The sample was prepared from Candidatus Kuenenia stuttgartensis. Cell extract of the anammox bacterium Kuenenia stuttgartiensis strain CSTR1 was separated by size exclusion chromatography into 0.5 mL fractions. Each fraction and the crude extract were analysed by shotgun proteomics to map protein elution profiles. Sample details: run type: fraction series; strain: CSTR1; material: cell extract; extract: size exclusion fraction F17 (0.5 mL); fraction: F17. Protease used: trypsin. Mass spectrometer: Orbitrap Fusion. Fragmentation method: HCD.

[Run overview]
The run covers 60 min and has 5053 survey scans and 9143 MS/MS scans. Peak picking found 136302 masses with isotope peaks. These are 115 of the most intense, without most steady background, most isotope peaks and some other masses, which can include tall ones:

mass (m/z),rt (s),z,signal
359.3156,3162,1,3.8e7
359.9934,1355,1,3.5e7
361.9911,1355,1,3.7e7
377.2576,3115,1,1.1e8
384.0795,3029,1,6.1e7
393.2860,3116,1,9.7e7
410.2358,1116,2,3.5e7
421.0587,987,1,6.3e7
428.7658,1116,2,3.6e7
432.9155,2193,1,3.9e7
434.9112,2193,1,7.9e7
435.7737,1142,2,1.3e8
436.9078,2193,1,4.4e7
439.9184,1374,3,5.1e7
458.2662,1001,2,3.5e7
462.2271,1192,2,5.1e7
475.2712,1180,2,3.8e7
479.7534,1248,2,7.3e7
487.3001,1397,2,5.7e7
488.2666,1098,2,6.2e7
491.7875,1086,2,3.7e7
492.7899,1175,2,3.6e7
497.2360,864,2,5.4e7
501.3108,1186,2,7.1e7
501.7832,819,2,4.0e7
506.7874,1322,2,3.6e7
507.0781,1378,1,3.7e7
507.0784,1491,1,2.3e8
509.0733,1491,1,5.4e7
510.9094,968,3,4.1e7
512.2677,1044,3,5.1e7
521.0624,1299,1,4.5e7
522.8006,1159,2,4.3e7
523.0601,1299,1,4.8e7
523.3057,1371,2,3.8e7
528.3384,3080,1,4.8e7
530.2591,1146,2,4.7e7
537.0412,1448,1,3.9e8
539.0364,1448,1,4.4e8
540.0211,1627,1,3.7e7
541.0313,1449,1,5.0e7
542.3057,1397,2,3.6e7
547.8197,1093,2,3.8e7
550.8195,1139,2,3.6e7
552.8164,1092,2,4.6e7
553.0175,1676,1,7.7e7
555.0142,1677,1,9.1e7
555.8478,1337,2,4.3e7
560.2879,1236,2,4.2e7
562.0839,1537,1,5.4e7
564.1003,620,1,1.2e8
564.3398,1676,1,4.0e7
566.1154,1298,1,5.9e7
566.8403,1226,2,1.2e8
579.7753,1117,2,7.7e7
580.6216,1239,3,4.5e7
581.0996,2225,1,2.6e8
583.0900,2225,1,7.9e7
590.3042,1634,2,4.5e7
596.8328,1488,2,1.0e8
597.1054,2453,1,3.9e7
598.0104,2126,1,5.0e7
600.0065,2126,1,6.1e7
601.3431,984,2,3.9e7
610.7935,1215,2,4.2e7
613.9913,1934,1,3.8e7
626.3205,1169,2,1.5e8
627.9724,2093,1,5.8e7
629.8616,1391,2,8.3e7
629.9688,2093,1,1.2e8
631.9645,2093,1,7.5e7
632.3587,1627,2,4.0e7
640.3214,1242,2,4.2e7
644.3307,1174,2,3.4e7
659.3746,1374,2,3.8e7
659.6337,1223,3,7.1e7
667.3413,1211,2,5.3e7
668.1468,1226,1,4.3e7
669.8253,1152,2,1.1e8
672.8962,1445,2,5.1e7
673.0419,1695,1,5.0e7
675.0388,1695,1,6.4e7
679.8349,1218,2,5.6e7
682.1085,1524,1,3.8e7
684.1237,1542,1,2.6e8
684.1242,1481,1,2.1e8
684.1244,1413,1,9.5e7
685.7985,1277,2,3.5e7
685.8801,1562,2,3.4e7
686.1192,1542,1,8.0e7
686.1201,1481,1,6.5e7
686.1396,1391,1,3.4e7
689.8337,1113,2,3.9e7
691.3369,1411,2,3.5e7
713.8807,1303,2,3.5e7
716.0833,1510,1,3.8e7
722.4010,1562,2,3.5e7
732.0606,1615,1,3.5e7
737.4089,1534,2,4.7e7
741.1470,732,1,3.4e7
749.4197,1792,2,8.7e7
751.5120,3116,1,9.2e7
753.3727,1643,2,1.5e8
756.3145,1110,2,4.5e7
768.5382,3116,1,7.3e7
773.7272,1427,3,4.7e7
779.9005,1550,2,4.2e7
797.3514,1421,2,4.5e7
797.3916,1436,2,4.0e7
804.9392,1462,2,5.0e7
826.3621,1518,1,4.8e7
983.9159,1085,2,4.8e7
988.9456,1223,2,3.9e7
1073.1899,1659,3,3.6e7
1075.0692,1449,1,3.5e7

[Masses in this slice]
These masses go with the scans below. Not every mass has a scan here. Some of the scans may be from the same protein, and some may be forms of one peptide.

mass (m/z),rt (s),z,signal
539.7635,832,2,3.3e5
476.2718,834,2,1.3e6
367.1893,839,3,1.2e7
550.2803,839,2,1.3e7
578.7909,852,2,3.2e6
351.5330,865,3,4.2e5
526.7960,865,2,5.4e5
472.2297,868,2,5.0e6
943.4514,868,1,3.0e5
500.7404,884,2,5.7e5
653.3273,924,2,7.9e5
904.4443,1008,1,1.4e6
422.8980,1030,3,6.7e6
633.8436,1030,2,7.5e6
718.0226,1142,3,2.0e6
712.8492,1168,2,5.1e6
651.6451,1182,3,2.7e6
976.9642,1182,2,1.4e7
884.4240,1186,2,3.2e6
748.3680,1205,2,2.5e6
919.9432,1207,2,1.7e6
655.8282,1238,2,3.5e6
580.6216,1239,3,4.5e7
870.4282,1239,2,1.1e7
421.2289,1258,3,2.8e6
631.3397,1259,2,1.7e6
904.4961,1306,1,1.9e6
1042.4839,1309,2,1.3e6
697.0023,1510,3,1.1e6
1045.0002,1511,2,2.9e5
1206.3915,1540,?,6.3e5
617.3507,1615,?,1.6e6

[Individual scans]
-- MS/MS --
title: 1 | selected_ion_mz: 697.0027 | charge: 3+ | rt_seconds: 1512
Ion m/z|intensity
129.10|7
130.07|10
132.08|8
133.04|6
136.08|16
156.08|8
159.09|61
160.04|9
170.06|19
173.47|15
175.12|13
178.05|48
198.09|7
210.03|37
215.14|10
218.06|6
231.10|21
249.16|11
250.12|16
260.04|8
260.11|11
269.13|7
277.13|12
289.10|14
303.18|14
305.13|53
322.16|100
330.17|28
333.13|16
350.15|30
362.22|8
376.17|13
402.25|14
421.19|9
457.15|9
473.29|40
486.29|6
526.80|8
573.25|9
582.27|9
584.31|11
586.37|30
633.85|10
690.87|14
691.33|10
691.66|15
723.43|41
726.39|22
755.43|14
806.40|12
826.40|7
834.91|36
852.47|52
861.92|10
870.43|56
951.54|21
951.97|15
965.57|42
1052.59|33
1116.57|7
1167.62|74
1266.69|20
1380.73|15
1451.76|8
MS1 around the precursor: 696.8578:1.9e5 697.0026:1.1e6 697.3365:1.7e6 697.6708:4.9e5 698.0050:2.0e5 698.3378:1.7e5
Best match: WYAGC[+57.0215]ANVDTVEHLAVQR (prob. 99%)
Annotation: 322.16 = a2+ | 1167.62 = y10+ | 159.09 = immonium W | 870.43 = y16++ | 852.47 = y7+ | 723.43 = y6+ | 473.29 = y4+ | 834.91 = y15++ | 1052.59 = y9+ | 586.37 = y5+ | 350.15 = b2+ | 330.17 = int TVE | 726.39 = y13++ | 951.54 = y8+ | 1266.69 = y11+ | 136.08 = immonium Y | 1380.73 = y12+ | 691.66 = parent-NH3+++ isotope | 951.97 = y17++ | 303.18 = y2+ | 289.10 = int AGC[+57.0215] | 690.87 = y12++ | 402.25 = y3+ | 175.12 = y1+ | 806.40 = y14++ | 584.31 = y10++ | 691.33 = parent-NH3+++ | 861.92 = y16-NH3++ | 633.85 = y11++ | 421.19 = b3+ | 362.22 = y6++ | 526.80 = y9++ | 1451.76 = y13+ | 826.40 = y15-NH3++ | 133.04 = immonium C(cam) | 218.06 = int GC[+57.0215]

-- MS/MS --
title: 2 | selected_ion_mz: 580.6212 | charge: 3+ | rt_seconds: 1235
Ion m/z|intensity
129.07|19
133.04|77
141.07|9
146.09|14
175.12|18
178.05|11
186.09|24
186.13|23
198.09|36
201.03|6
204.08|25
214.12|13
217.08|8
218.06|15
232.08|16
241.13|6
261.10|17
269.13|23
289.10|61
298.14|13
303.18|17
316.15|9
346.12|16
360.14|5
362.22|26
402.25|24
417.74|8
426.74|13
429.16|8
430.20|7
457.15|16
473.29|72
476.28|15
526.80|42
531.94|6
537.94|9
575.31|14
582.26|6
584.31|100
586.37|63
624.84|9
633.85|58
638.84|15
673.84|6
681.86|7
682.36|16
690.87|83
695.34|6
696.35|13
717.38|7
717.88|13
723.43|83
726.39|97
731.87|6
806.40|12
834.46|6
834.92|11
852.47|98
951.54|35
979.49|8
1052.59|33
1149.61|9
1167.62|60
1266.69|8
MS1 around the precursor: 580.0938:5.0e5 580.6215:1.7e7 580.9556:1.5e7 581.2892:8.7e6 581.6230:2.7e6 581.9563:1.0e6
Compared with scan 1, this peptide measures about 349.14 Da lighter. Recurring here: scan 1's y10+, y10++, y11+, y11++, y12++, y13++, y14++ and y15++.
Best match: AGC[+57.0215]ANVDTVEHLAVQR (prob. 99%)
Annotation: 584.31 = y10++ | 852.47 = y7+ | 726.39 = y13++ | 690.87 = y12++ | 723.43 = y6+ | 133.04 = immonium C(cam) | 473.29 = y4+ | 586.37 = y5+ | 289.10 = b3+ | 1167.62 = y10+ | 633.85 = y11++ | 526.80 = y9++ | 951.54 = y8+ | 1052.59 = y9+ | 362.22 = y6++ | 204.08 = int C[+57.0215]A-CO | 186.09 = int AN | 402.25 = y3+ | 186.13 = int NV-CO | 129.07 = b2+ | 175.12 = y1+ | 303.18 = y2+ | 261.10 = a3+ | 457.15 = b5-NH3+ | 232.08 = int C[+57.0215]A | 682.36 = y12-NH3++ | 346.12 = int C[+57.0215]AN | 218.06 = int GC[+57.0215] | 476.28 = y8++ | 575.31 = y10-H2O++ | 717.88 = y13-NH3++ | 426.74 = y7++ | 214.12 = int NV | 298.14 = int VDT-H2O | 806.40 = y14++ | 834.92 = y15++ | 537.94 = y14+++ | 624.84 = y11-H2O++ | 316.15 = int VDT | 1149.61 = y10-H2O+ | 1266.69 = y11+ | 417.74 = y7-H2O++ | 217.08 = int DT | 717.38 = y13-H2O++ | 430.20 = int NVDT | 681.86 = y12-H2O++ | 834.46 = y7-H2O+ | 360.14 = b4+

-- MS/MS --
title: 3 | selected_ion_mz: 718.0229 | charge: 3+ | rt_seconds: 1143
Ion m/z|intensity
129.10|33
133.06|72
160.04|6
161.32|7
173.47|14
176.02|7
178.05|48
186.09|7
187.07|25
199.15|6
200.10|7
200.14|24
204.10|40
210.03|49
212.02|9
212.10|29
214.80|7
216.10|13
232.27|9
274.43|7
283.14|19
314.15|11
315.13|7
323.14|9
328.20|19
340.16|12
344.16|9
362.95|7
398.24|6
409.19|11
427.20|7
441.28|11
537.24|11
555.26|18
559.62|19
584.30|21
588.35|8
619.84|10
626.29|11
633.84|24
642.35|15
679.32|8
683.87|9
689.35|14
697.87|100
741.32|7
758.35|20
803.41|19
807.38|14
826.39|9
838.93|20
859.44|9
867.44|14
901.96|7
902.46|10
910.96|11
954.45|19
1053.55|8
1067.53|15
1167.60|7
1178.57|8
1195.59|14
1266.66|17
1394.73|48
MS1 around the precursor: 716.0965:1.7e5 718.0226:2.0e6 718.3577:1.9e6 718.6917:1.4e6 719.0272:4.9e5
Best match: AKQIFGAEHANVQPNAGSQAN (prob. 99%)
Annotation: 697.87 = b13++ | 133.06 = y1+ | 1394.73 = b13+ | 204.10 = y2+ | 212.10 = int PN | 187.07 = y2-NH3+ | 633.84 = b12++ | 200.14 = b2+ | 584.30 = b11++ | 758.35 = y8+ | 838.93 = b16++ | 803.41 = b15++ | 328.20 = b3+ | 283.14 = int PNA | 555.26 = int PNAGSQ | 1266.66 = b12+ | 867.44 = b17++ | 689.35 = b13-NH3++ | 216.10 = int SQ | 340.16 = int QPN | 409.19 = int AEHA | 441.28 = b4+ | 910.96 = b18++ | 314.15 = y3-H2O+ | 902.46 = b18-NH3++ | 344.16 = int AGSQ | 588.35 = b5+ | 1053.55 = b10+ | 427.20 = int PNAGS | 1167.60 = b11+ | 901.96 = b18-H2O++ | 200.10 = int QA | 315.13 = y3-NH3+ | 741.32 = y8-NH3+ | 186.09 = y2-H2O+

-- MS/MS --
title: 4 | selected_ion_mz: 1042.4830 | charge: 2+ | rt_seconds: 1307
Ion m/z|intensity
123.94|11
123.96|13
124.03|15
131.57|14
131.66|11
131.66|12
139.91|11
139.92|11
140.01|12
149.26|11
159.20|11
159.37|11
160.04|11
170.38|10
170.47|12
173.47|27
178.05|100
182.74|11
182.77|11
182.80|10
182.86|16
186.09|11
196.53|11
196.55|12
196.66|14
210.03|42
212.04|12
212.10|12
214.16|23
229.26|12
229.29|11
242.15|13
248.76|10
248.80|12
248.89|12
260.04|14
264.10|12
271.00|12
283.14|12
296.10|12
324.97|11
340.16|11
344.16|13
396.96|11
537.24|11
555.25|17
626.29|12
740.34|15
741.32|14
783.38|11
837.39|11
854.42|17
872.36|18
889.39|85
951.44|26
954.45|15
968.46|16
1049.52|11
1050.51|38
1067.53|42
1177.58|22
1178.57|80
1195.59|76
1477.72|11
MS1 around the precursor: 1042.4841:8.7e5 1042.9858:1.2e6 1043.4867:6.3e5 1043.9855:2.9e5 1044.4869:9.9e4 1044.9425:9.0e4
Best match: QIFGAEHANVQPNAGSQANM (prob. 90%)
Annotation: 889.39 = y9+ | 1178.57 = b11-NH3+ | 1195.59 = b11+ | 1067.53 = b10+ | 1050.51 = b10-NH3+ | 951.44 = b9-NH3+ | 214.16 = a2+ | 1177.58 = b11-H2O+ | 872.36 = y9-NH3+ | 555.25 = int PNAGSQ | 854.42 = b8+ | 968.46 = b9+ | 242.15 = b2+ | 344.16 = int AGSQ | 264.10 = y2+ | 283.14 = int PNA | 212.10 = int PN | 783.38 = b7+ | 186.09 = int AN | 1049.52 = b10-H2O+ | 837.39 = b8-NH3+ | 340.16 = int QPN | 1477.72 = b14+

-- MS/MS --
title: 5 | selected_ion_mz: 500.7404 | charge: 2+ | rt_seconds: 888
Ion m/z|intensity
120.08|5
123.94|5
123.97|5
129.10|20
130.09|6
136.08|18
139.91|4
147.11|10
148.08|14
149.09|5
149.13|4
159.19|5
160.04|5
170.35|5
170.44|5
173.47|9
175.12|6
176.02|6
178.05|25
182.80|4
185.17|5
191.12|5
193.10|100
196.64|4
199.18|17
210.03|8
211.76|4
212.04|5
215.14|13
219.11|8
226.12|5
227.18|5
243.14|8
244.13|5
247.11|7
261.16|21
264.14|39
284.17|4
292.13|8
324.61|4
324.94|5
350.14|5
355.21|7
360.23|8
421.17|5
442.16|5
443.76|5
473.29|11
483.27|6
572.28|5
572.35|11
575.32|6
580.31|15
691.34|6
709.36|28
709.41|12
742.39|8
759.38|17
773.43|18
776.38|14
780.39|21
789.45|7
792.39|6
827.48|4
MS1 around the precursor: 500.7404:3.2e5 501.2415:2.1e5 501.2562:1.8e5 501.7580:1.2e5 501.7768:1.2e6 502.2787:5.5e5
Best match: [+57.0215]-YAEGYVNK (prob. 85%)
Annotation: 193.10 = a1+ | 264.14 = a2+ | 709.36 = y6+ | 261.16 = y2+ | 780.39 = y7+ | 129.10 = y1-H2O+ | 136.08 = immonium Y | 580.31 = y5+ | 147.11 = y1+ | 292.13 = b2+ | 360.23 = y3+ | 691.34 = y6-H2O+ | 130.09 = y1-NH3+ | 350.14 = int EGY | 244.13 = y2-NH3+ | 421.17 = b3+

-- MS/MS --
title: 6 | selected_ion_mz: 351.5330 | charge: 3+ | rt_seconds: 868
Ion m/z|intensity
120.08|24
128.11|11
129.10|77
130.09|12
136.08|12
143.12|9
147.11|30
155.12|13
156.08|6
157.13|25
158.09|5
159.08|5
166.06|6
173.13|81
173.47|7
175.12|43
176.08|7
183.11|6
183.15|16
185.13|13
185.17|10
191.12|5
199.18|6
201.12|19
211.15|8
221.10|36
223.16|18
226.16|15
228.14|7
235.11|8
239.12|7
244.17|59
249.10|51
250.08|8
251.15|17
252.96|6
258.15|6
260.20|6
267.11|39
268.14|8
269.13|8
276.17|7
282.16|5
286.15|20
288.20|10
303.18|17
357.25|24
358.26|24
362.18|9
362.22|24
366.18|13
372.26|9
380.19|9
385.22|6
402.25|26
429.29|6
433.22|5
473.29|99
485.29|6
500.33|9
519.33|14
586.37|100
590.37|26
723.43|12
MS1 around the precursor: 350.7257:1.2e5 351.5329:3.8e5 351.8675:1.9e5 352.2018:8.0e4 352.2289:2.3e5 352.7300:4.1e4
Relative to scan 2, the neutral mass is about 687.26 Da lighter. The peaks in common include scan 2's y1+, y2+, y3+, y4+, y5+, y6+ and y6++.
Best match: TVEHLAVQR (prob. 99%)
Annotation: 586.37 = y5+ | 473.29 = y4+ | 173.13 = a2+ | 175.12 = y1+ | 402.25 = y3+ | 362.22 = y6++ | 286.15 = y2-NH3+ | 201.12 = b2+ | 303.18 = y2+ | 366.18 = int VEH | 723.43 = y6+ | 380.19 = int EHL | 362.18 = int EHL-H2O | 183.11 = b2-H2O+ | 385.22 = y3-NH3+ | 158.09 = y1-NH3+

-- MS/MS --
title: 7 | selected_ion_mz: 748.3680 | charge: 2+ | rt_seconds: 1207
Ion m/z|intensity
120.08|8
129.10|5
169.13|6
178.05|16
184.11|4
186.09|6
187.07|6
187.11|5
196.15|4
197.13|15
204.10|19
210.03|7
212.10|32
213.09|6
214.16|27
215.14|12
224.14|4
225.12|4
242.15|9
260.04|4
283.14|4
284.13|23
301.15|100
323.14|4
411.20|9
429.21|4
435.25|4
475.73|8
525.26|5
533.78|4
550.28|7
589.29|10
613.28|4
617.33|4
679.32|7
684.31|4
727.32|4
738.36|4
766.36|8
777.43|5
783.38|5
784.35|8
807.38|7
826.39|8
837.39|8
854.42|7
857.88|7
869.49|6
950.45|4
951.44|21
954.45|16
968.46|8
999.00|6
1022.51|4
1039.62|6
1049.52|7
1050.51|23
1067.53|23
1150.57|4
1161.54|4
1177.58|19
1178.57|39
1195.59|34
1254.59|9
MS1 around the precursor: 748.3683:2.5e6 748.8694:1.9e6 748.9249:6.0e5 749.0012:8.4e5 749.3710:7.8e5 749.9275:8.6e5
Relative to scan 4, this peptide measures about 588.23 Da lighter. The peaks in common include that scan's b2+, b7+, b8+, b9+, b10+ and b11+. Shifted by that mass: that scan's y9+ to 301.15 (y3+ here).
Best match: QIFGAEHANVQPNA (prob. 99%)
Annotation: 301.15 = y3+ | 1178.57 = b11-NH3+ | 1195.59 = b11+ | 212.10 = int PN | 214.16 = a2+ | 284.13 = y3-NH3+ | 1067.53 = b10+ | 1050.51 = y10+ | 951.44 = b9-NH3+ | 1177.58 = b11-H2O+ | 204.10 = y2+ | 589.29 = b11-H2O++ | 242.15 = b2+ | 411.20 = y4-H2O+ | 1254.59 = y12+ | 475.73 = b9-H2O++ | 837.39 = b8-NH3+ | 120.08 = immonium F | 968.46 = b9+ | 766.36 = b7-NH3+ | 1049.52 = b10-H2O+ | 854.42 = b8+ | 186.09 = y2-H2O+ | 187.07 = y2-NH3+ | 783.38 = b7+ | 525.26 = b10-H2O++ | 184.11 = int PN-CO | 950.45 = b9-H2O+ | 224.14 = b2-H2O+ | 225.12 = b2-NH3+ | 283.14 = y3-H2O+ | 429.21 = y4+

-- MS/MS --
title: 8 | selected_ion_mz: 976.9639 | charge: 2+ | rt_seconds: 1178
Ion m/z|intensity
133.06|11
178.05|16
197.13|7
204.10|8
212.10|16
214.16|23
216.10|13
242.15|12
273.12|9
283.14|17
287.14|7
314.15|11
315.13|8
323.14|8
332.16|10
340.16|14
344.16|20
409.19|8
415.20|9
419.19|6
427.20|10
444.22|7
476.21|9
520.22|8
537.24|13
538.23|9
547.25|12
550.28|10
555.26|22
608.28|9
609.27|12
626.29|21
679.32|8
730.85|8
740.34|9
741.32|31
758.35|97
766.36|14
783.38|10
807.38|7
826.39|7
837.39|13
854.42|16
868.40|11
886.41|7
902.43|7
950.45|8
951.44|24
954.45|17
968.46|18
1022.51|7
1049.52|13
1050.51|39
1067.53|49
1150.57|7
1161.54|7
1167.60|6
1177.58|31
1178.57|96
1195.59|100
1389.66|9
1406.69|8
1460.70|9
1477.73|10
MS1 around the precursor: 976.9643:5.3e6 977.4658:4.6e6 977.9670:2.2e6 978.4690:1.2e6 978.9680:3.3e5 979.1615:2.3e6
Relative to scan 4, this peptide measures about 131.04 Da lighter. Shared peaks include scan 4's b2+, b7+, b8+, b9+, b10+, b11+ and b14+. Shifted by that mass: scan 4's y2+ to 133.06 (y1+ here), y9+ to 758.35 (y8+ here).
Best match: QIFGAEHANVQPNAGSQAN (prob. 99%)
Annotation: 1195.59 = b11+ | 758.35 = y8+ | 1178.57 = b11-NH3+ | 1067.53 = b10+ | 1050.51 = b10-NH3+ | 741.32 = y8-NH3+ | 1177.58 = b11-H2O+ | 951.44 = b9-NH3+ | 214.16 = a2+ | 555.26 = int PNAGSQ | 344.16 = int AGSQ | 968.46 = b9+ | 283.14 = int PNA | 212.10 = int PN | 854.42 = b8+ | 340.16 = int QPN | 766.36 = b7-NH3+ | 216.10 = int SQ | 837.39 = b8-NH3+ | 1049.52 = b10-H2O+ | 242.15 = b2+ | 547.25 = y6+ | 314.15 = y3-H2O+ | 133.06 = y1+ | 868.40 = y9-H2O+ | 1477.73 = b14+ | 427.20 = int PNAGS | 332.16 = y3+ | 783.38 = b7+ | 1460.70 = b14-NH3+ | 740.34 = y8-H2O+ | 273.12 = int GSQ | 1389.66 = b13-NH3+ | 476.21 = y5+ | 409.19 = int AEHA | 315.13 = y3-NH3+ | 950.45 = b9-H2O+ | 730.85 = b14-NH3++ | 204.10 = y2+ | 1406.69 = b13+ | 902.43 = b18-NH3++ | 886.41 = y9+ | 287.14 = int SQA | 419.19 = y4+ | 1167.60 = a11+

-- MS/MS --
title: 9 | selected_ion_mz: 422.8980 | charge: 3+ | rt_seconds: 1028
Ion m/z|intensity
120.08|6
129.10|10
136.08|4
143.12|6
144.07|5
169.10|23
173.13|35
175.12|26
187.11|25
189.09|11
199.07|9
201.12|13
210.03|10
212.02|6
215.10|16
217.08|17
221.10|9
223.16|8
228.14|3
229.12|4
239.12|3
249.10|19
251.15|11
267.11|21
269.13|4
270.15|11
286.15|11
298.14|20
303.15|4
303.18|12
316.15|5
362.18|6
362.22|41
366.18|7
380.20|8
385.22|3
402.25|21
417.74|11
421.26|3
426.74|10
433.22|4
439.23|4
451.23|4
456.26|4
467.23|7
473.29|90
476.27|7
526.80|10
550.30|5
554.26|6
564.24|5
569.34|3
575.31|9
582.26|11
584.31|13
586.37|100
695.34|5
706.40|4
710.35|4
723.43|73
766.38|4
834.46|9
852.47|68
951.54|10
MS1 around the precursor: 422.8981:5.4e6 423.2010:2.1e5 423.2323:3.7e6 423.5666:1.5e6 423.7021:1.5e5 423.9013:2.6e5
Relative to scan 6, the neutral mass is about 214.10 Da heavier. The peaks in common include that scan's y1+, y2+, y3+, y4+, y5+, y6+ and y6++.
Best match: VDTVEHLAVQR (prob. 99%)
Annotation: 586.37 = y5+ | 473.29 = y4+ | 723.43 = y6+ | 852.47 = y7+ | 362.22 = y6++ | 173.13 = int TV-CO | 175.12 = y1+ | 187.11 = a2+ | 267.11 = int EH | 402.25 = y3+ | 298.14 = b3-H2O+ | 249.10 = int EH-H2O | 217.08 = int DT | 215.10 = b2+ | 584.31 = y10++ | 201.12 = int TV | 303.18 = y2+ | 251.15 = int HL | 189.09 = int DT-CO | 417.74 = y7-H2O++ | 286.15 = y2-NH3+ | 951.54 = y8+ | 526.80 = y9++ | 426.74 = y7++ | 199.07 = int DT-H2O | 834.46 = y7-H2O+ | 575.31 = y10-H2O++ | 223.16 = int HL-CO | 380.20 = int EHL | 476.27 = y8++ | 467.23 = int TVEH | 366.18 = int VEH | 362.18 = int EHL-H2O | 316.15 = b3+ | 706.40 = y6-NH3+ | 456.26 = y4-NH3+ | 229.12 = int VE | 451.23 = int EHLA | 385.22 = y3-NH3+ | 239.12 = int EH-CO | 421.26 = int HLAV | 228.14 = int VQ | 569.34 = y5-NH3+

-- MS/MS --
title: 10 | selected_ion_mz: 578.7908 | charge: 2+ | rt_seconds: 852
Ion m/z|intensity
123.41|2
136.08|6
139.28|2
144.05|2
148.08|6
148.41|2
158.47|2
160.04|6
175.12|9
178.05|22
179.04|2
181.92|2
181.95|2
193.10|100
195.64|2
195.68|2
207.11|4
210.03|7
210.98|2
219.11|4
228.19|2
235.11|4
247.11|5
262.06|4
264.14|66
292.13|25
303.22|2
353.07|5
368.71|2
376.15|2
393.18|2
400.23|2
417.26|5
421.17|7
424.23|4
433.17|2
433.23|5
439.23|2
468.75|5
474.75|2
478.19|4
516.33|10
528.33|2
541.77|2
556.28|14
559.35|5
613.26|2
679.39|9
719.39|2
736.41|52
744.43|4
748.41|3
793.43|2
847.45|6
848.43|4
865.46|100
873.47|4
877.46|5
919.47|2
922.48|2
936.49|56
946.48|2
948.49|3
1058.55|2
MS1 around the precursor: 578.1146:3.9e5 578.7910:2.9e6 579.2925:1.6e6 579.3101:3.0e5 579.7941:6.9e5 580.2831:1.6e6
Against scan 5, the neutral mass is about 156.10 Da heavier. Recurring here: scan 5's b2+ and b3+. Moved by the same mass: scan 5's y1+ to 303.22 (y2+ here), y2+ to 417.26 (y3+ here), y3+ to 516.33 (y4+ here), y5+ to 736.41 (y6+ here), y6+ to 865.46 (y7+ here).
Best match: [+57.0215]-YAEGYVNKR (prob. 80%)
Annotation: 865.46 = y7+ | 193.10 = a1+ | 264.14 = a2+ | 936.49 = y8+ | 736.41 = y6+ | 292.13 = b2+ | 516.33 = y4+ | 175.12 = y1+ | 679.39 = y5+ | 421.17 = b3+ | 136.08 = immonium Y | 847.45 = y7-H2O+ | 468.75 = y8++ | 417.26 = y3+ | 433.23 = y7++ | 848.43 = y7-NH3+ | 424.23 = y7-H2O++ | 478.19 = b4+ | 368.71 = y6++ | 719.39 = y6-NH3+ | 400.23 = y3-NH3+ | 303.22 = y2+ | 919.47 = y8-NH3+ | 393.18 = a3+

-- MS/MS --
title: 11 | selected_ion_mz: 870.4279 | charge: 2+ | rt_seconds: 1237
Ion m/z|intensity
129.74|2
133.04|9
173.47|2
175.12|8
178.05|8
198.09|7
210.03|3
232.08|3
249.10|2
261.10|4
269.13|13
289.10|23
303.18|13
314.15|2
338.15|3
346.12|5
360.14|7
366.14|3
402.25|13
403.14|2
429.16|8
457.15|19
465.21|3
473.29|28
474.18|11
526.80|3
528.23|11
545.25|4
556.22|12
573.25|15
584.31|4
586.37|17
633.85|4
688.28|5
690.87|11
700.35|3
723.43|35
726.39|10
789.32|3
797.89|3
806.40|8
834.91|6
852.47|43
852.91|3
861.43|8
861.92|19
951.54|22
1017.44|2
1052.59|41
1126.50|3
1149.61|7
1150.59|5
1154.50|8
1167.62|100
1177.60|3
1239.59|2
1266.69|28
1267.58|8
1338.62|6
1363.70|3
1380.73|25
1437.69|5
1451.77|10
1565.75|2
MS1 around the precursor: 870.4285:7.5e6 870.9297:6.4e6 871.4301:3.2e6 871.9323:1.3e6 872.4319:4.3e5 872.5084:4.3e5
The same neutral mass as scan 2, in a different charge state and at about the same time. The peaks in common include scan 2's y10+, y10++, y11+, y11++, y12++, y13++, y14++ and y15++.
Best match: AGC[+57.0215]ANVDTVEHLAVQR (prob. 99%)
Annotation: 1167.62 = y10+ | 852.47 = y7+ | 1052.59 = y9+ | 723.43 = y6+ | 473.29 = y4+ | 1266.69 = y11+ | 1380.73 = y12+ | 289.10 = b3+ | 951.54 = y8+ | 861.92 = parent-NH3++ | 457.15 = b5-NH3+ | 586.37 = y5+ | 573.25 = b6+ | 402.25 = y3+ | 303.18 = y2+ | 556.22 = b6-NH3+ | 690.87 = y12++ | 474.18 = b5+ | 726.39 = y13++ | 1451.77 = y13+ | 133.04 = immonium C(cam) | 175.12 = y1+ | 806.40 = y14++ | 861.43 = parent-H2O++ | 1267.58 = b12+ | 1154.50 = b11+ | 1149.61 = y10-H2O+ | 360.14 = b4+ | 1338.62 = b13+ | 834.91 = y15++ | 346.12 = int C[+57.0215]AN | 1150.59 = y10-NH3+ | 688.28 = b7+ | 1437.69 = b14+ | 261.10 = a3+ | 633.85 = y11++ | 584.31 = y10++ | 545.25 = a6+ | 1363.70 = y12-NH3+ | 232.08 = int C[+57.0215]A | 526.80 = y9++ | 789.32 = b8+ | 1126.50 = a11+ | 797.89 = y14-NH3++ | 1239.59 = a12+ | 1565.75 = b15+ | 1017.44 = b10+ | 403.14 = int GC[+57.0215]AN

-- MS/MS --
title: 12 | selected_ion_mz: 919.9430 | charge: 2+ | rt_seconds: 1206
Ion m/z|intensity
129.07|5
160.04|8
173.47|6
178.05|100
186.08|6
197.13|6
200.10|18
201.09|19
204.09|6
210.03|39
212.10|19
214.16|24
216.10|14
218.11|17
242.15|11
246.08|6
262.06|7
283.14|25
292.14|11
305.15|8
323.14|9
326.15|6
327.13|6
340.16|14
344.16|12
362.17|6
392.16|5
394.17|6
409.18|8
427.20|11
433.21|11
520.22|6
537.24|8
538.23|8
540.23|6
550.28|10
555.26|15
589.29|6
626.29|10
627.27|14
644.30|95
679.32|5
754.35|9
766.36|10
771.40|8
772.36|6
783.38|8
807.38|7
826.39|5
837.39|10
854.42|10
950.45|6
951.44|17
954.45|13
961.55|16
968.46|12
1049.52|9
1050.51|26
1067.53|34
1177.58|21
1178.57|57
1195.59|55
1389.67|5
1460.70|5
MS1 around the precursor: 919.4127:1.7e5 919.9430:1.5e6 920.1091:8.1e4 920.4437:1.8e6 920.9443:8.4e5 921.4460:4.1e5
Relative to scan 8, the neutral mass is about 114.04 Da lighter. Recurring here: that scan's b2+, b7+, b8+, b9+, b10+ and b11+. Moved by the same mass: that scan's y3+ to 218.11 (y2+ here), y4+ to 305.15 (y3+ here), y5+ to 362.17 (y4+ here), y6+ to 433.21 (y5+ here), y8+ to 644.30 (y7+ here).
Best match: QIFGAEHANVQPNAGSQA (prob. 99%)
Annotation: 644.30 = y7+ | 1178.57 = b11-NH3+ | 1195.59 = b11+ | 1067.53 = b10+ | 1050.51 = b10-NH3+ | 283.14 = int PNA | 214.16 = a2+ | 1177.58 = b11-H2O+ | 201.09 = y2-NH3+ | 212.10 = int PN | 200.10 = y2-H2O+ | 218.11 = y2+ | 951.44 = b9-NH3+ | 555.26 = int PNAGSQ | 216.10 = int SQ | 627.27 = y7-NH3+ | 340.16 = int QPN | 344.16 = y4-H2O+ | 968.46 = b9+ | 242.15 = b2+ | 433.21 = y5+ | 427.20 = int PNAGS | 626.29 = y7-H2O+ | 854.42 = b8+ | 766.36 = b7-NH3+ | 837.39 = b8-NH3+ | 1049.52 = b10-H2O+ | 754.35 = y8-H2O+ | 409.18 = int AEHA | 305.15 = y3+ | 783.38 = b7+ | 589.29 = b11-H2O++ | 950.45 = b9-H2O+ | 362.17 = y4+ | 772.36 = y8+ | 1389.67 = b13-NH3+ | 1460.70 = b14-NH3+ | 129.07 = int GA

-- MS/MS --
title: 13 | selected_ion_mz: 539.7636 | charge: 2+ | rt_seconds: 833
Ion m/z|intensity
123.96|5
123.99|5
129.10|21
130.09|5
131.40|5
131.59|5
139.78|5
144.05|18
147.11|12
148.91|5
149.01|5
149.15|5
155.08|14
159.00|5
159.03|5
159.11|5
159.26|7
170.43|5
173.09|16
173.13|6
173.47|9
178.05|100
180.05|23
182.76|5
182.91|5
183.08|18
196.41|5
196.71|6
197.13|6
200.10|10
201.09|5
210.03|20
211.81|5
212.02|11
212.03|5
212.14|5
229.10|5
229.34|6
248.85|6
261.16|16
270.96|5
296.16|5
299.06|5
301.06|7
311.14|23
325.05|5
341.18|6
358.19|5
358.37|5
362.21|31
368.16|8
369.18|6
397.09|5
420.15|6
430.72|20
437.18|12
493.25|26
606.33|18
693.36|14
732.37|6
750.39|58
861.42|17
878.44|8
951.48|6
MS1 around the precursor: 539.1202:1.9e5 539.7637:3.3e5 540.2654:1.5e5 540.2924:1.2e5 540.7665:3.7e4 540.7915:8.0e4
Best match: EAQGSLMTNK (prob. 99%)
Annotation: 750.39 = y7+ | 362.21 = y3+ | 493.25 = y4+ | 311.14 = b3-H2O+ | 129.10 = y1-H2O+ | 430.72 = y8-H2O++ | 183.08 = b2-H2O+ | 606.33 = y5+ | 861.42 = y8-NH3+ | 173.09 = a2+ | 261.16 = y2+ | 693.36 = y6+ | 147.11 = y1+ | 200.10 = int AQ | 368.16 = b4-H2O+ | 878.44 = y8+ | 732.37 = y7-H2O+ | 201.09 = b2+ | 130.09 = y1-NH3+

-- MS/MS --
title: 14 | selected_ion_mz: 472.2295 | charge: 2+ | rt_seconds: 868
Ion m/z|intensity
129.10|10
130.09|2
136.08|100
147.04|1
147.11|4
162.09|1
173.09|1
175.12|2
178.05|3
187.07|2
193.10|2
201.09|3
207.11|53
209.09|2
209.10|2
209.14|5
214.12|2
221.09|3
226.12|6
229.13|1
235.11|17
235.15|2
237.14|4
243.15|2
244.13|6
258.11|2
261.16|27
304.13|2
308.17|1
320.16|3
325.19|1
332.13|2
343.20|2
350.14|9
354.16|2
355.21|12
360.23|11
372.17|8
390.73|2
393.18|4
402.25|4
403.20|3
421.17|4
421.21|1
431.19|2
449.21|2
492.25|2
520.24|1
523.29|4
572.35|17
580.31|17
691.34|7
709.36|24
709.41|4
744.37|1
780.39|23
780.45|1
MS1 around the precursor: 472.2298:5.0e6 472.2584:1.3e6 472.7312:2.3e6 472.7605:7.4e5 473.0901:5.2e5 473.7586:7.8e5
Against scan 5, the neutral mass is about 57.02 Da lighter. Recurring here: scan 5's y1+, y2+, y3+, y5+, y6+ and y7+. Shifted by that mass: scan 5's b2+ to 235.11.
Best match: YAEGYVNK (prob. 99%)
Annotation: 136.08 = immonium Y | 207.11 = a2+ | 261.16 = y2+ | 709.36 = y6+ | 780.39 = y7+ | 235.11 = b2+ | 580.31 = y5+ | 360.23 = y3+ | 129.10 = y1-H2O+ | 350.14 = int EGY | 691.34 = y6-H2O+ | 244.13 = y2-NH3+ | 393.18 = a4+ | 147.11 = y1+ | 523.29 = y4+ | 421.17 = b4+ | 221.09 = int GY | 320.16 = int GYV | 201.09 = int AE | 258.11 = int AEG | 332.13 = int EGY-H2O | 243.15 = y2-H2O+ | 343.20 = y3-NH3+ | 130.09 = y1-NH3+ | 187.07 = int EG | 214.12 = int VN | 193.10 = int GY-CO | 449.21 = int EGYV | 173.09 = int AE-CO

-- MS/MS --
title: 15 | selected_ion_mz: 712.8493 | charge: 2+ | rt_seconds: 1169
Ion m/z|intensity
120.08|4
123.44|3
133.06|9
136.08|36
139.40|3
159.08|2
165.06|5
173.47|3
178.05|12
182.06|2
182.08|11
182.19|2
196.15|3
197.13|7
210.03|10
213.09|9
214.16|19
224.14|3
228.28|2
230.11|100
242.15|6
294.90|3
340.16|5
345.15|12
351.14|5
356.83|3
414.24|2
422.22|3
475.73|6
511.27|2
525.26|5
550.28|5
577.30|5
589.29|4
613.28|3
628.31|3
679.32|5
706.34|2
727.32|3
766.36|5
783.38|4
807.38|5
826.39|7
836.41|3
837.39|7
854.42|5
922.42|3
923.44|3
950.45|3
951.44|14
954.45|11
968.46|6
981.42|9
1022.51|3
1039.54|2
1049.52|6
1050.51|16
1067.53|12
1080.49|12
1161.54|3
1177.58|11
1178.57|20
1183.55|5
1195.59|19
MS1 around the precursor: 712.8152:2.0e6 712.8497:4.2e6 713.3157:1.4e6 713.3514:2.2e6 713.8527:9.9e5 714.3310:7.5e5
Compared with scan 7, the neutral mass is about 71.04 Da lighter. Recurring here: scan 7's b2+, b7+, b8+, b9+, b10+ and b11+. Moved by the same mass: that scan's y2+ to 133.06 (y1+ here), y3+ to 230.11 (y2+ here), y12+ to 1183.55 (y11+ here).
Best match: QIFGAEHANVQPN (prob. 99%)
Annotation: 230.11 = y2+ | 1178.57 = b11-NH3+ | 214.16 = a2+ | 1195.59 = b11+ | 1050.51 = b10-NH3+ | 951.44 = b9-NH3+ | 1067.53 = b10+ | 1177.58 = b11-H2O+ | 133.06 = y1+ | 213.09 = y2-NH3+ | 837.39 = b8-NH3+ | 968.46 = b9+ | 475.73 = b9-H2O++ | 242.15 = b2+ | 1049.52 = b10-H2O+ | 766.36 = b7-NH3+ | 525.26 = b10-H2O++ | 340.16 = y3-H2O+ | 854.42 = b8+ | 1183.55 = y11+ | 120.08 = immonium F | 783.38 = b7+ | 589.29 = b11-H2O++ | 950.45 = b9-H2O+ | 628.31 = b6-H2O+ | 224.14 = b2-H2O+ | 422.22 = int HANV | 836.41 = b8-H2O+ | 1039.54 = a10+

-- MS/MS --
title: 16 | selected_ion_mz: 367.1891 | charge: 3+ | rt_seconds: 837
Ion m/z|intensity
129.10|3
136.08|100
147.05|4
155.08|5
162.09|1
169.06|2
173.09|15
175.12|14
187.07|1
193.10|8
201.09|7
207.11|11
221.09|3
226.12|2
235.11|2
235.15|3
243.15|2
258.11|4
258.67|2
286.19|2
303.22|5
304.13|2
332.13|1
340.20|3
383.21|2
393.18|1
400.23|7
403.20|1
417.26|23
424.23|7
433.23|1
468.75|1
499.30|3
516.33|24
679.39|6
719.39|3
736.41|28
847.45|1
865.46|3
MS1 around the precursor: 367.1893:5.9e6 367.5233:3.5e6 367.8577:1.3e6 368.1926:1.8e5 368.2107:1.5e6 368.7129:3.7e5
Relative to scan 14, the neutral mass is about 156.10 Da heavier. Shared peaks include that scan's b2+. Shifted by that mass: that scan's y1+ to 303.22 (y2+ here), y2+ to 417.26 (y3+ here), y3+ to 516.33 (y4+ here), y4+ to 679.39 (y5+ here), y5+ to 736.41 (y6+ here).
Best match: YAEGYVNKR (prob. 99%)
Annotation: 136.08 = immonium Y | 736.41 = y6+ | 516.33 = y4+ | 417.26 = y3+ | 173.09 = int AE-CO | 175.12 = y1+ | 207.11 = a2+ | 193.10 = int GY-CO | 201.09 = int AE | 424.23 = y7-H2O++ | 400.23 = y3-NH3+ | 679.39 = y5+ | 303.22 = y2+ | 258.11 = int AEG | 499.30 = y4-NH3+ | 340.20 = y5++ | 865.46 = y7+ | 221.09 = int GY | 719.39 = y6-NH3+ | 258.67 = y4++ | 235.11 = b2+ | 286.19 = y2-NH3+ | 243.15 = int NK | 169.06 = int EG-H2O | 847.45 = y7-H2O+ | 187.07 = int EG | 433.23 = y7++ | 468.75 = y8++

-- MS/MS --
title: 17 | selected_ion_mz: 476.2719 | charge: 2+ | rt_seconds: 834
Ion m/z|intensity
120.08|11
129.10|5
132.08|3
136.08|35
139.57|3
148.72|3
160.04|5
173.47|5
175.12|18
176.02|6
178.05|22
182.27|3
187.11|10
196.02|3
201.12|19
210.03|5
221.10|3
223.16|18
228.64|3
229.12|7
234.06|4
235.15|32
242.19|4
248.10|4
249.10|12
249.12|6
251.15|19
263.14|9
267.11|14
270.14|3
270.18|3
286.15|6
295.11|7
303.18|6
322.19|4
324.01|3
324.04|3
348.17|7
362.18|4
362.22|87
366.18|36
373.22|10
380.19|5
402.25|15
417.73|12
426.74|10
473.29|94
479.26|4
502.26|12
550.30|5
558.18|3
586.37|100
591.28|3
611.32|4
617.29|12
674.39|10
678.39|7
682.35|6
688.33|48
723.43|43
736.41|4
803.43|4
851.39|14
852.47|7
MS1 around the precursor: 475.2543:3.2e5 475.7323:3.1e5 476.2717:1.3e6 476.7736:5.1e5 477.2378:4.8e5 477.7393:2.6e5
Relative to scan 6, this peptide measures about 101.05 Da lighter. Shared peaks include scan 6's y1+, y2+, y3+, y4+, y5+, y6+ and y6++.
Best match: VEHLAVQR (prob. 99%)
Annotation: 586.37 = y5+ | 473.29 = y4+ | 362.22 = y6++ | 723.43 = y6+ | 366.18 = b3+ | 251.15 = int HL | 201.12 = a2+ | 175.12 = y1+ | 223.16 = int HL-CO | 402.25 = y3+ | 267.11 = int EH | 417.73 = y7-H2O++ | 249.10 = int EH-H2O | 426.74 = y7++ | 852.47 = y7+ | 229.12 = b2+ | 348.17 = b3-H2O+ | 286.15 = y2-NH3+ | 303.18 = y2+ | 550.30 = b5+ | 380.19 = int EHL | 322.19 = int HLA | 479.26 = b4+ | 362.18 = int EHL-H2O

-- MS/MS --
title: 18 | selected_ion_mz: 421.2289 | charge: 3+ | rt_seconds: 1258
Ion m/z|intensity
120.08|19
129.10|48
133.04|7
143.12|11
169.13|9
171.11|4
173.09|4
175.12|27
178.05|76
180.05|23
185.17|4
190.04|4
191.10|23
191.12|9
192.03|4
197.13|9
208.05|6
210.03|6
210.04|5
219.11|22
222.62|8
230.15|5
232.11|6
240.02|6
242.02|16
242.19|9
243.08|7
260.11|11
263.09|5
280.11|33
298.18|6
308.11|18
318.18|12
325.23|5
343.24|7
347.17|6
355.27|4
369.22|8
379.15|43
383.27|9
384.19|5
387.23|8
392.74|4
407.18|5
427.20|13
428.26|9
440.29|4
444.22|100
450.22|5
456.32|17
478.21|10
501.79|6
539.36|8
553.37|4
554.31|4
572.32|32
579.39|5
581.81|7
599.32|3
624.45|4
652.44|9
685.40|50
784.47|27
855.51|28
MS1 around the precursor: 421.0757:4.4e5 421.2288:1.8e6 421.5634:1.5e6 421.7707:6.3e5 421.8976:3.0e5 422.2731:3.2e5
Best match: VC[+57.0215]FAVLKPGDR (prob. 99%)
Annotation: 444.22 = y4+ | 685.40 = y6+ | 379.15 = int C[+57.0215]FA | 280.11 = int C[+57.0215]F-CO | 572.32 = y5+ | 855.51 = y8+ | 784.47 = y7+ | 175.12 = y1+ | 219.11 = int FA | 120.08 = immonium F | 308.11 = int C[+57.0215]F | 427.20 = y4-NH3+ | 318.18 = int FAV | 260.11 = b2+ | 143.12 = int AV-CO | 478.21 = b4+ | 191.12 = int FA-CO | 242.19 = int LK | 428.26 = y8++ | 222.62 = y4++ | 133.04 = immonium C(cam) | 581.81 = y10++ | 347.17 = y3+ | 501.79 = y9++ | 232.11 = a2+ | 407.18 = b3+ | 450.22 = a4+ | 171.11 = int AV | 392.74 = y7++ | 554.31 = y5-H2O+

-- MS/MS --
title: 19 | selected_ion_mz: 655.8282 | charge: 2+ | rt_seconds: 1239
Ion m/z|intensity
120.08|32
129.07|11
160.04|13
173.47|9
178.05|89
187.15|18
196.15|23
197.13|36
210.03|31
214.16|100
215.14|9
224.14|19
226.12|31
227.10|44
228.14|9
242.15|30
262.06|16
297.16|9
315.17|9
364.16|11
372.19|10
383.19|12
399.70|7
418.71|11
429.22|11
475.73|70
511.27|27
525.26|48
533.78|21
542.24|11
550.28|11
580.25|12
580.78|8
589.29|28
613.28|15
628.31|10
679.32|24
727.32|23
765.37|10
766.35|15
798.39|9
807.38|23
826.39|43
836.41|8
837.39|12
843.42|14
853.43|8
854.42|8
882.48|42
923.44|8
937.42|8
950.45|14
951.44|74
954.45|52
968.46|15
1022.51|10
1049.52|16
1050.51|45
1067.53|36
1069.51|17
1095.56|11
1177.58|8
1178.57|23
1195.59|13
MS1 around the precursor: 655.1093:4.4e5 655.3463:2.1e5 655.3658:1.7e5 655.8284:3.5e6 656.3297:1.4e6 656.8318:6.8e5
Relative to scan 15, this peptide measures about 114.04 Da lighter. The peaks in common include scan 15's b2+, b8+, b9+, b10+ and b11+. Moved by the same mass: scan 15's y11+ to 1069.51 (y10+ here).
Best match: QIFGAEHANVQP (prob. 90%)
Annotation: 214.16 = a2+ | 951.44 = b9-NH3+ | 475.73 = b9-H2O++ | 525.26 = b10-H2O++ | 1050.51 = b10-NH3+ | 227.10 = y2-NH3+ | 1067.53 = b10+ | 120.08 = immonium F | 226.12 = y2-H2O+ | 242.15 = b2+ | 589.29 = b11-H2O++ | 1178.57 = b11-NH3+ | 224.14 = b2-H2O+ | 1069.51 = y10+ | 1049.52 = b10-H2O+ | 968.46 = b9+ | 766.35 = b7-NH3+ | 950.45 = b9-H2O+ | 1195.59 = b11+ | 837.39 = b8-NH3+ | 383.19 = b7-H2O++ | 418.71 = b8-H2O++ | 129.07 = int GA | 429.22 = b4-NH3+ | 765.37 = b7-H2O+ | 372.19 = b3-NH3+ | 628.31 = b6-H2O+ | 228.14 = int VQ | 836.41 = b8-H2O+ | 854.42 = b8+ | 1177.58 = b11-H2O+

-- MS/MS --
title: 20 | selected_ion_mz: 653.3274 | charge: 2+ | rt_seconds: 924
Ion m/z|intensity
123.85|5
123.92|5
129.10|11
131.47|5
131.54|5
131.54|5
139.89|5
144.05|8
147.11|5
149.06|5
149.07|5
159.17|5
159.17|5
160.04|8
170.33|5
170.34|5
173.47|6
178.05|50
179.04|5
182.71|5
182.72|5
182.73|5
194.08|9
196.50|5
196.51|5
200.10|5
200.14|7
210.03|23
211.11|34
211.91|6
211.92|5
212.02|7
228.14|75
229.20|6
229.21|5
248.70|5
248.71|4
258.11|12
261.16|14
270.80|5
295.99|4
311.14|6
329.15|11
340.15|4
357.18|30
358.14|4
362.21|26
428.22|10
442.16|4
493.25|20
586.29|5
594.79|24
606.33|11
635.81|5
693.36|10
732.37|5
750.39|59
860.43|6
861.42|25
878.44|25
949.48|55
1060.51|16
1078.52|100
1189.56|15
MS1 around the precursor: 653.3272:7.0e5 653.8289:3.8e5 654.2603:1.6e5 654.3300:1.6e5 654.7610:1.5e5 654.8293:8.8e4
Compared with scan 13, this peptide measures about 227.13 Da heavier. The peaks in common include that scan's y1+, y2+, y3+, y4+, y5+, y6+, y7+ and y8+. Moved by the same mass: scan 13's b2+ to 428.22 (b4+ here).
Best match: VQEAQGSLMTNK (prob. 99%)
Annotation: 1078.52 = y10+ | 228.14 = b2+ | 750.39 = y7+ | 949.48 = y9+ | 211.11 = b2-NH3+ | 357.18 = b3+ | 362.21 = y3+ | 878.44 = y8+ | 861.42 = y8-NH3+ | 594.79 = y11-H2O++ | 493.25 = y4+ | 1060.51 = y10-H2O+ | 1189.56 = y11-NH3+ | 261.16 = y2+ | 258.11 = int QE | 606.33 = y5+ | 329.15 = int QEA | 129.10 = y1-H2O+ | 693.36 = y6+ | 428.22 = b4+ | 200.14 = a2+ | 311.14 = int QEA-H2O | 860.43 = y8-H2O+ | 147.11 = y1+ | 732.37 = y7-H2O+ | 200.10 = int AQ | 340.15 = b3-NH3+

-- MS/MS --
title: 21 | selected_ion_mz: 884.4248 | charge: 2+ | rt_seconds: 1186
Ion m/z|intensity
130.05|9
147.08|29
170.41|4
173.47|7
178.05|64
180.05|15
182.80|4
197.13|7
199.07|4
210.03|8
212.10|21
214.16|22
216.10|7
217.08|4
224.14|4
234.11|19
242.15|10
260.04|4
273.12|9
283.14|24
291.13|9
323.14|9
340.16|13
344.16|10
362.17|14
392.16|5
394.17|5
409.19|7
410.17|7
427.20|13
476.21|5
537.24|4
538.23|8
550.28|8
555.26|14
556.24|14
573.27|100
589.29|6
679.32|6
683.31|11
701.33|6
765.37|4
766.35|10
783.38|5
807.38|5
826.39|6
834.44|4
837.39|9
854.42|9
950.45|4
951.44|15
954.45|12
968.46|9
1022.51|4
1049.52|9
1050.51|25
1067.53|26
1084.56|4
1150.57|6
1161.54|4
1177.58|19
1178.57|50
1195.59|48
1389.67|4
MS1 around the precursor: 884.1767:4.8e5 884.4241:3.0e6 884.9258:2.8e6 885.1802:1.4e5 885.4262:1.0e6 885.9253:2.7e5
Relative to scan 12, this peptide measures about 71.04 Da lighter. Recurring here: scan 12's b2+, b7+, b8+, b9+, b10+ and b11+. Moved by the same mass: that scan's y2+ to 147.08 (y1+ here), y3+ to 234.11 (y2+ here), y4+ to 291.13 (y3+ here), y5+ to 362.17 (y4+ here), y7+ to 573.27 (y6+ here).
Best match: QIFGAEHANVQPNAGSQ (prob. 99%)
Annotation: 573.27 = y6+ | 1178.57 = b11-NH3+ | 1195.59 = b11+ | 147.08 = y1+ | 1067.53 = b10+ | 1050.51 = b10-NH3+ | 283.14 = int PNA | 214.16 = a2+ | 212.10 = int PN | 1177.58 = b11-H2O+ | 234.11 = y2+ | 951.44 = b9-NH3+ | 362.17 = y4+ | 555.26 = y6-H2O+ | 556.24 = y6-NH3+ | 427.20 = int PNAGS | 340.16 = int QPN | 683.31 = y7-H2O+ | 242.15 = b2+ | 766.35 = b7-NH3+ | 344.16 = y4-H2O+ | 968.46 = b9+ | 854.42 = b8+ | 291.13 = y3+ | 130.05 = y1-NH3+ | 837.39 = b8-NH3+ | 273.12 = y3-H2O+ | 1049.52 = b10-H2O+ | 216.10 = y2-H2O+ | 409.19 = int AEHA | 589.29 = b11-H2O++ | 701.33 = y7+ | 783.38 = b7+ | 476.21 = y5+ | 950.45 = b9-H2O+ | 765.37 = b7-H2O+ | 1389.67 = b13-NH3+ | 217.08 = y2-NH3+ | 224.14 = b2-H2O+

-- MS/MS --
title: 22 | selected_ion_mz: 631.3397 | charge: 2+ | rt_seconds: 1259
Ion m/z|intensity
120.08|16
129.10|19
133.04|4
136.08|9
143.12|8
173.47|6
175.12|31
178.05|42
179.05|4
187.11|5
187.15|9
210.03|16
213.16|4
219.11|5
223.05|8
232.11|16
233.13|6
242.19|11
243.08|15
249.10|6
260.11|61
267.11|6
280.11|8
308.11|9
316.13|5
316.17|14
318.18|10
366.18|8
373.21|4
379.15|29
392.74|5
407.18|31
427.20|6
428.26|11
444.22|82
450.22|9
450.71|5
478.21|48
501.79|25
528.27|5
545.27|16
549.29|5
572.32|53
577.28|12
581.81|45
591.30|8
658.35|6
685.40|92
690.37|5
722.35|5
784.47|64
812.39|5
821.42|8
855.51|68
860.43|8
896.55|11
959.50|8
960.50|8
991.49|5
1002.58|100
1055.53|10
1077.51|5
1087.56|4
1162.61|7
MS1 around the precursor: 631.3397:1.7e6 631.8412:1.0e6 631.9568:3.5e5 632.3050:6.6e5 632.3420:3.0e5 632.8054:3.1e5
Same neutral mass as scan 18, in a different charge state and at about the same time. Shared peaks include scan 18's y5+, y6+, y7+, y7++, y8+, y8++, y9++ and y10++.
Best match: VC[+57.0215]FAVLKPGDR (prob. 99%)
Annotation: 1002.58 = y9+ | 685.40 = y6+ | 444.22 = y4+ | 855.51 = y8+ | 784.47 = y7+ | 260.11 = b2+ | 572.32 = y5+ | 478.21 = b4+ | 581.81 = y10++ | 407.18 = b3+ | 175.12 = y1+ | 379.15 = int C[+57.0215]FA | 501.79 = y9++ | 232.11 = a2+ | 120.08 = immonium F | 577.28 = b5+ | 242.19 = int LK | 428.26 = y8++ | 318.18 = int FAV | 308.11 = int C[+57.0215]F | 450.22 = a4+ | 280.11 = int C[+57.0215]F-CO | 1162.61 = y10+ | 427.20 = y4-NH3+ | 219.11 = int FA | 549.29 = a5+ | 690.37 = b6+ | 392.74 = y7++ | 1087.56 = b10+ | 133.04 = immonium C(cam) | 213.16 = int VL

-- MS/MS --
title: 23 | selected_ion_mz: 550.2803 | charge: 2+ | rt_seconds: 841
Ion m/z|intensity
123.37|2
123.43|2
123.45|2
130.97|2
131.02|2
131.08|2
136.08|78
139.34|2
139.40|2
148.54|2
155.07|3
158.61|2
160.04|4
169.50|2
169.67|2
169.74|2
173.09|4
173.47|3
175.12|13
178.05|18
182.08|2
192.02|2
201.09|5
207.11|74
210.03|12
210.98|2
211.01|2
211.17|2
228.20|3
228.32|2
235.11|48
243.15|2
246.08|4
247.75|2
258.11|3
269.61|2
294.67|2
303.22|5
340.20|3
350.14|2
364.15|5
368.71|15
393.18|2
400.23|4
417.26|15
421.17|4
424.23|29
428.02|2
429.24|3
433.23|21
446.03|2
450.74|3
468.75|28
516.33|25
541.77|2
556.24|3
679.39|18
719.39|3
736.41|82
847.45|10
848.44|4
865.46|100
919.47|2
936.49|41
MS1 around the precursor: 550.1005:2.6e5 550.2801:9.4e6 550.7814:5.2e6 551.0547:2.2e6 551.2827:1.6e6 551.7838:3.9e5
The same neutral mass as scan 16, at another charge and at about the same time. Shared peaks include that scan's y3+, y4+, y5+, y5++, y6+, y7+, y7++ and y8++.
Best match: YAEGYVNKR (prob. 99%)
Annotation: 865.46 = y7+ | 736.41 = y6+ | 136.08 = immonium Y | 207.11 = a2+ | 235.11 = b2+ | 936.49 = y8+ | 424.23 = y7-H2O++ | 468.75 = y8++ | 516.33 = y4+ | 433.23 = y7++ | 679.39 = y5+ | 368.71 = y6++ | 417.26 = y3+ | 175.12 = y1+ | 847.45 = y7-H2O+ | 201.09 = int AE | 364.15 = b3+ | 303.22 = y2+ | 173.09 = int AE-CO | 848.44 = y7-NH3+ | 400.23 = y3-NH3+ | 421.17 = b4+ | 258.11 = int AEG | 340.20 = y5++ | 719.39 = y6-NH3+ | 393.18 = a4+ | 350.14 = int EGY | 541.77 = parent-NH3++ | 919.47 = y8-NH3+ | 243.15 = int NK

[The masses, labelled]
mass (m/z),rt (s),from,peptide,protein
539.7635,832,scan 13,EAQGSLMTNK,glyA
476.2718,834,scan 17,VEHLAVQR,glyA
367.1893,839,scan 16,YAEGYVNKR,glyA
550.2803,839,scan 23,YAEGYVNKR,glyA
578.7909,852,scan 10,[+57.0215]-YAEGYVNKR (uncertain),"glyA, if the peptide is right"
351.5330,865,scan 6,TVEHLAVQR,glyA
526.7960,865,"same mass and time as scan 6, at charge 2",TVEHLAVQR,glyA
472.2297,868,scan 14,YAEGYVNK,glyA
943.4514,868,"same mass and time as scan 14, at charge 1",YAEGYVNK,glyA
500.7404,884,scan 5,[+57.0215]-YAEGYVNK,glyA
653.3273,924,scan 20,VQEAQGSLMTNK,glyA
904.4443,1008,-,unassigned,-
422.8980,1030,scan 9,VDTVEHLAVQR,glyA
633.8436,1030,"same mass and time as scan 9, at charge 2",VDTVEHLAVQR,glyA
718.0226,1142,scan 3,AKQIFGAEHANVQPNAGSQAN,glyA
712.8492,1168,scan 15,QIFGAEHANVQPN,glyA
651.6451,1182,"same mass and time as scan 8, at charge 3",QIFGAEHANVQPNAGSQAN,glyA
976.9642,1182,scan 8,QIFGAEHANVQPNAGSQAN,glyA
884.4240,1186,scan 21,QIFGAEHANVQPNAGSQ,glyA
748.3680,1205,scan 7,QIFGAEHANVQPNA,glyA
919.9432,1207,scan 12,QIFGAEHANVQPNAGSQA,glyA
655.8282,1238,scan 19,QIFGAEHANVQP,glyA
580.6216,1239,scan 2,AGC[+57.0215]ANVDTVEHLAVQR,glyA
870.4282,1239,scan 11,AGC[+57.0215]ANVDTVEHLAVQR,glyA
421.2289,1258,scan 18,VC[+57.0215]FAVLKPGDR,glyA
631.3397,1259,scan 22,VC[+57.0215]FAVLKPGDR,glyA
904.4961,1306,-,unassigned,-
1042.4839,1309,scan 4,QIFGAEHANVQPNAGSQANM,glyA
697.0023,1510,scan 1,WYAGC[+57.0215]ANVDTVEHLAVQR,glyA
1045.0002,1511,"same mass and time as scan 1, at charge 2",WYAGC[+57.0215]ANVDTVEHLAVQR,glyA
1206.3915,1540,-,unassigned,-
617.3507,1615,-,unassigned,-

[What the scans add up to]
- Scans 1, 2, 3, 4, 5, 6, 7, 8, 9, 11, 12, 13, 14, 15, 16, 17, 18, 19, 20, 21, 22 and 23: 18 peptides of Serine hydroxymethyltransferase (glyA, A0A2C9CE24, Kuenenia stuttgartiensis). These scans cover residues 39-99 and 101-111 of its 419 residues. Scan 10 may belong here too.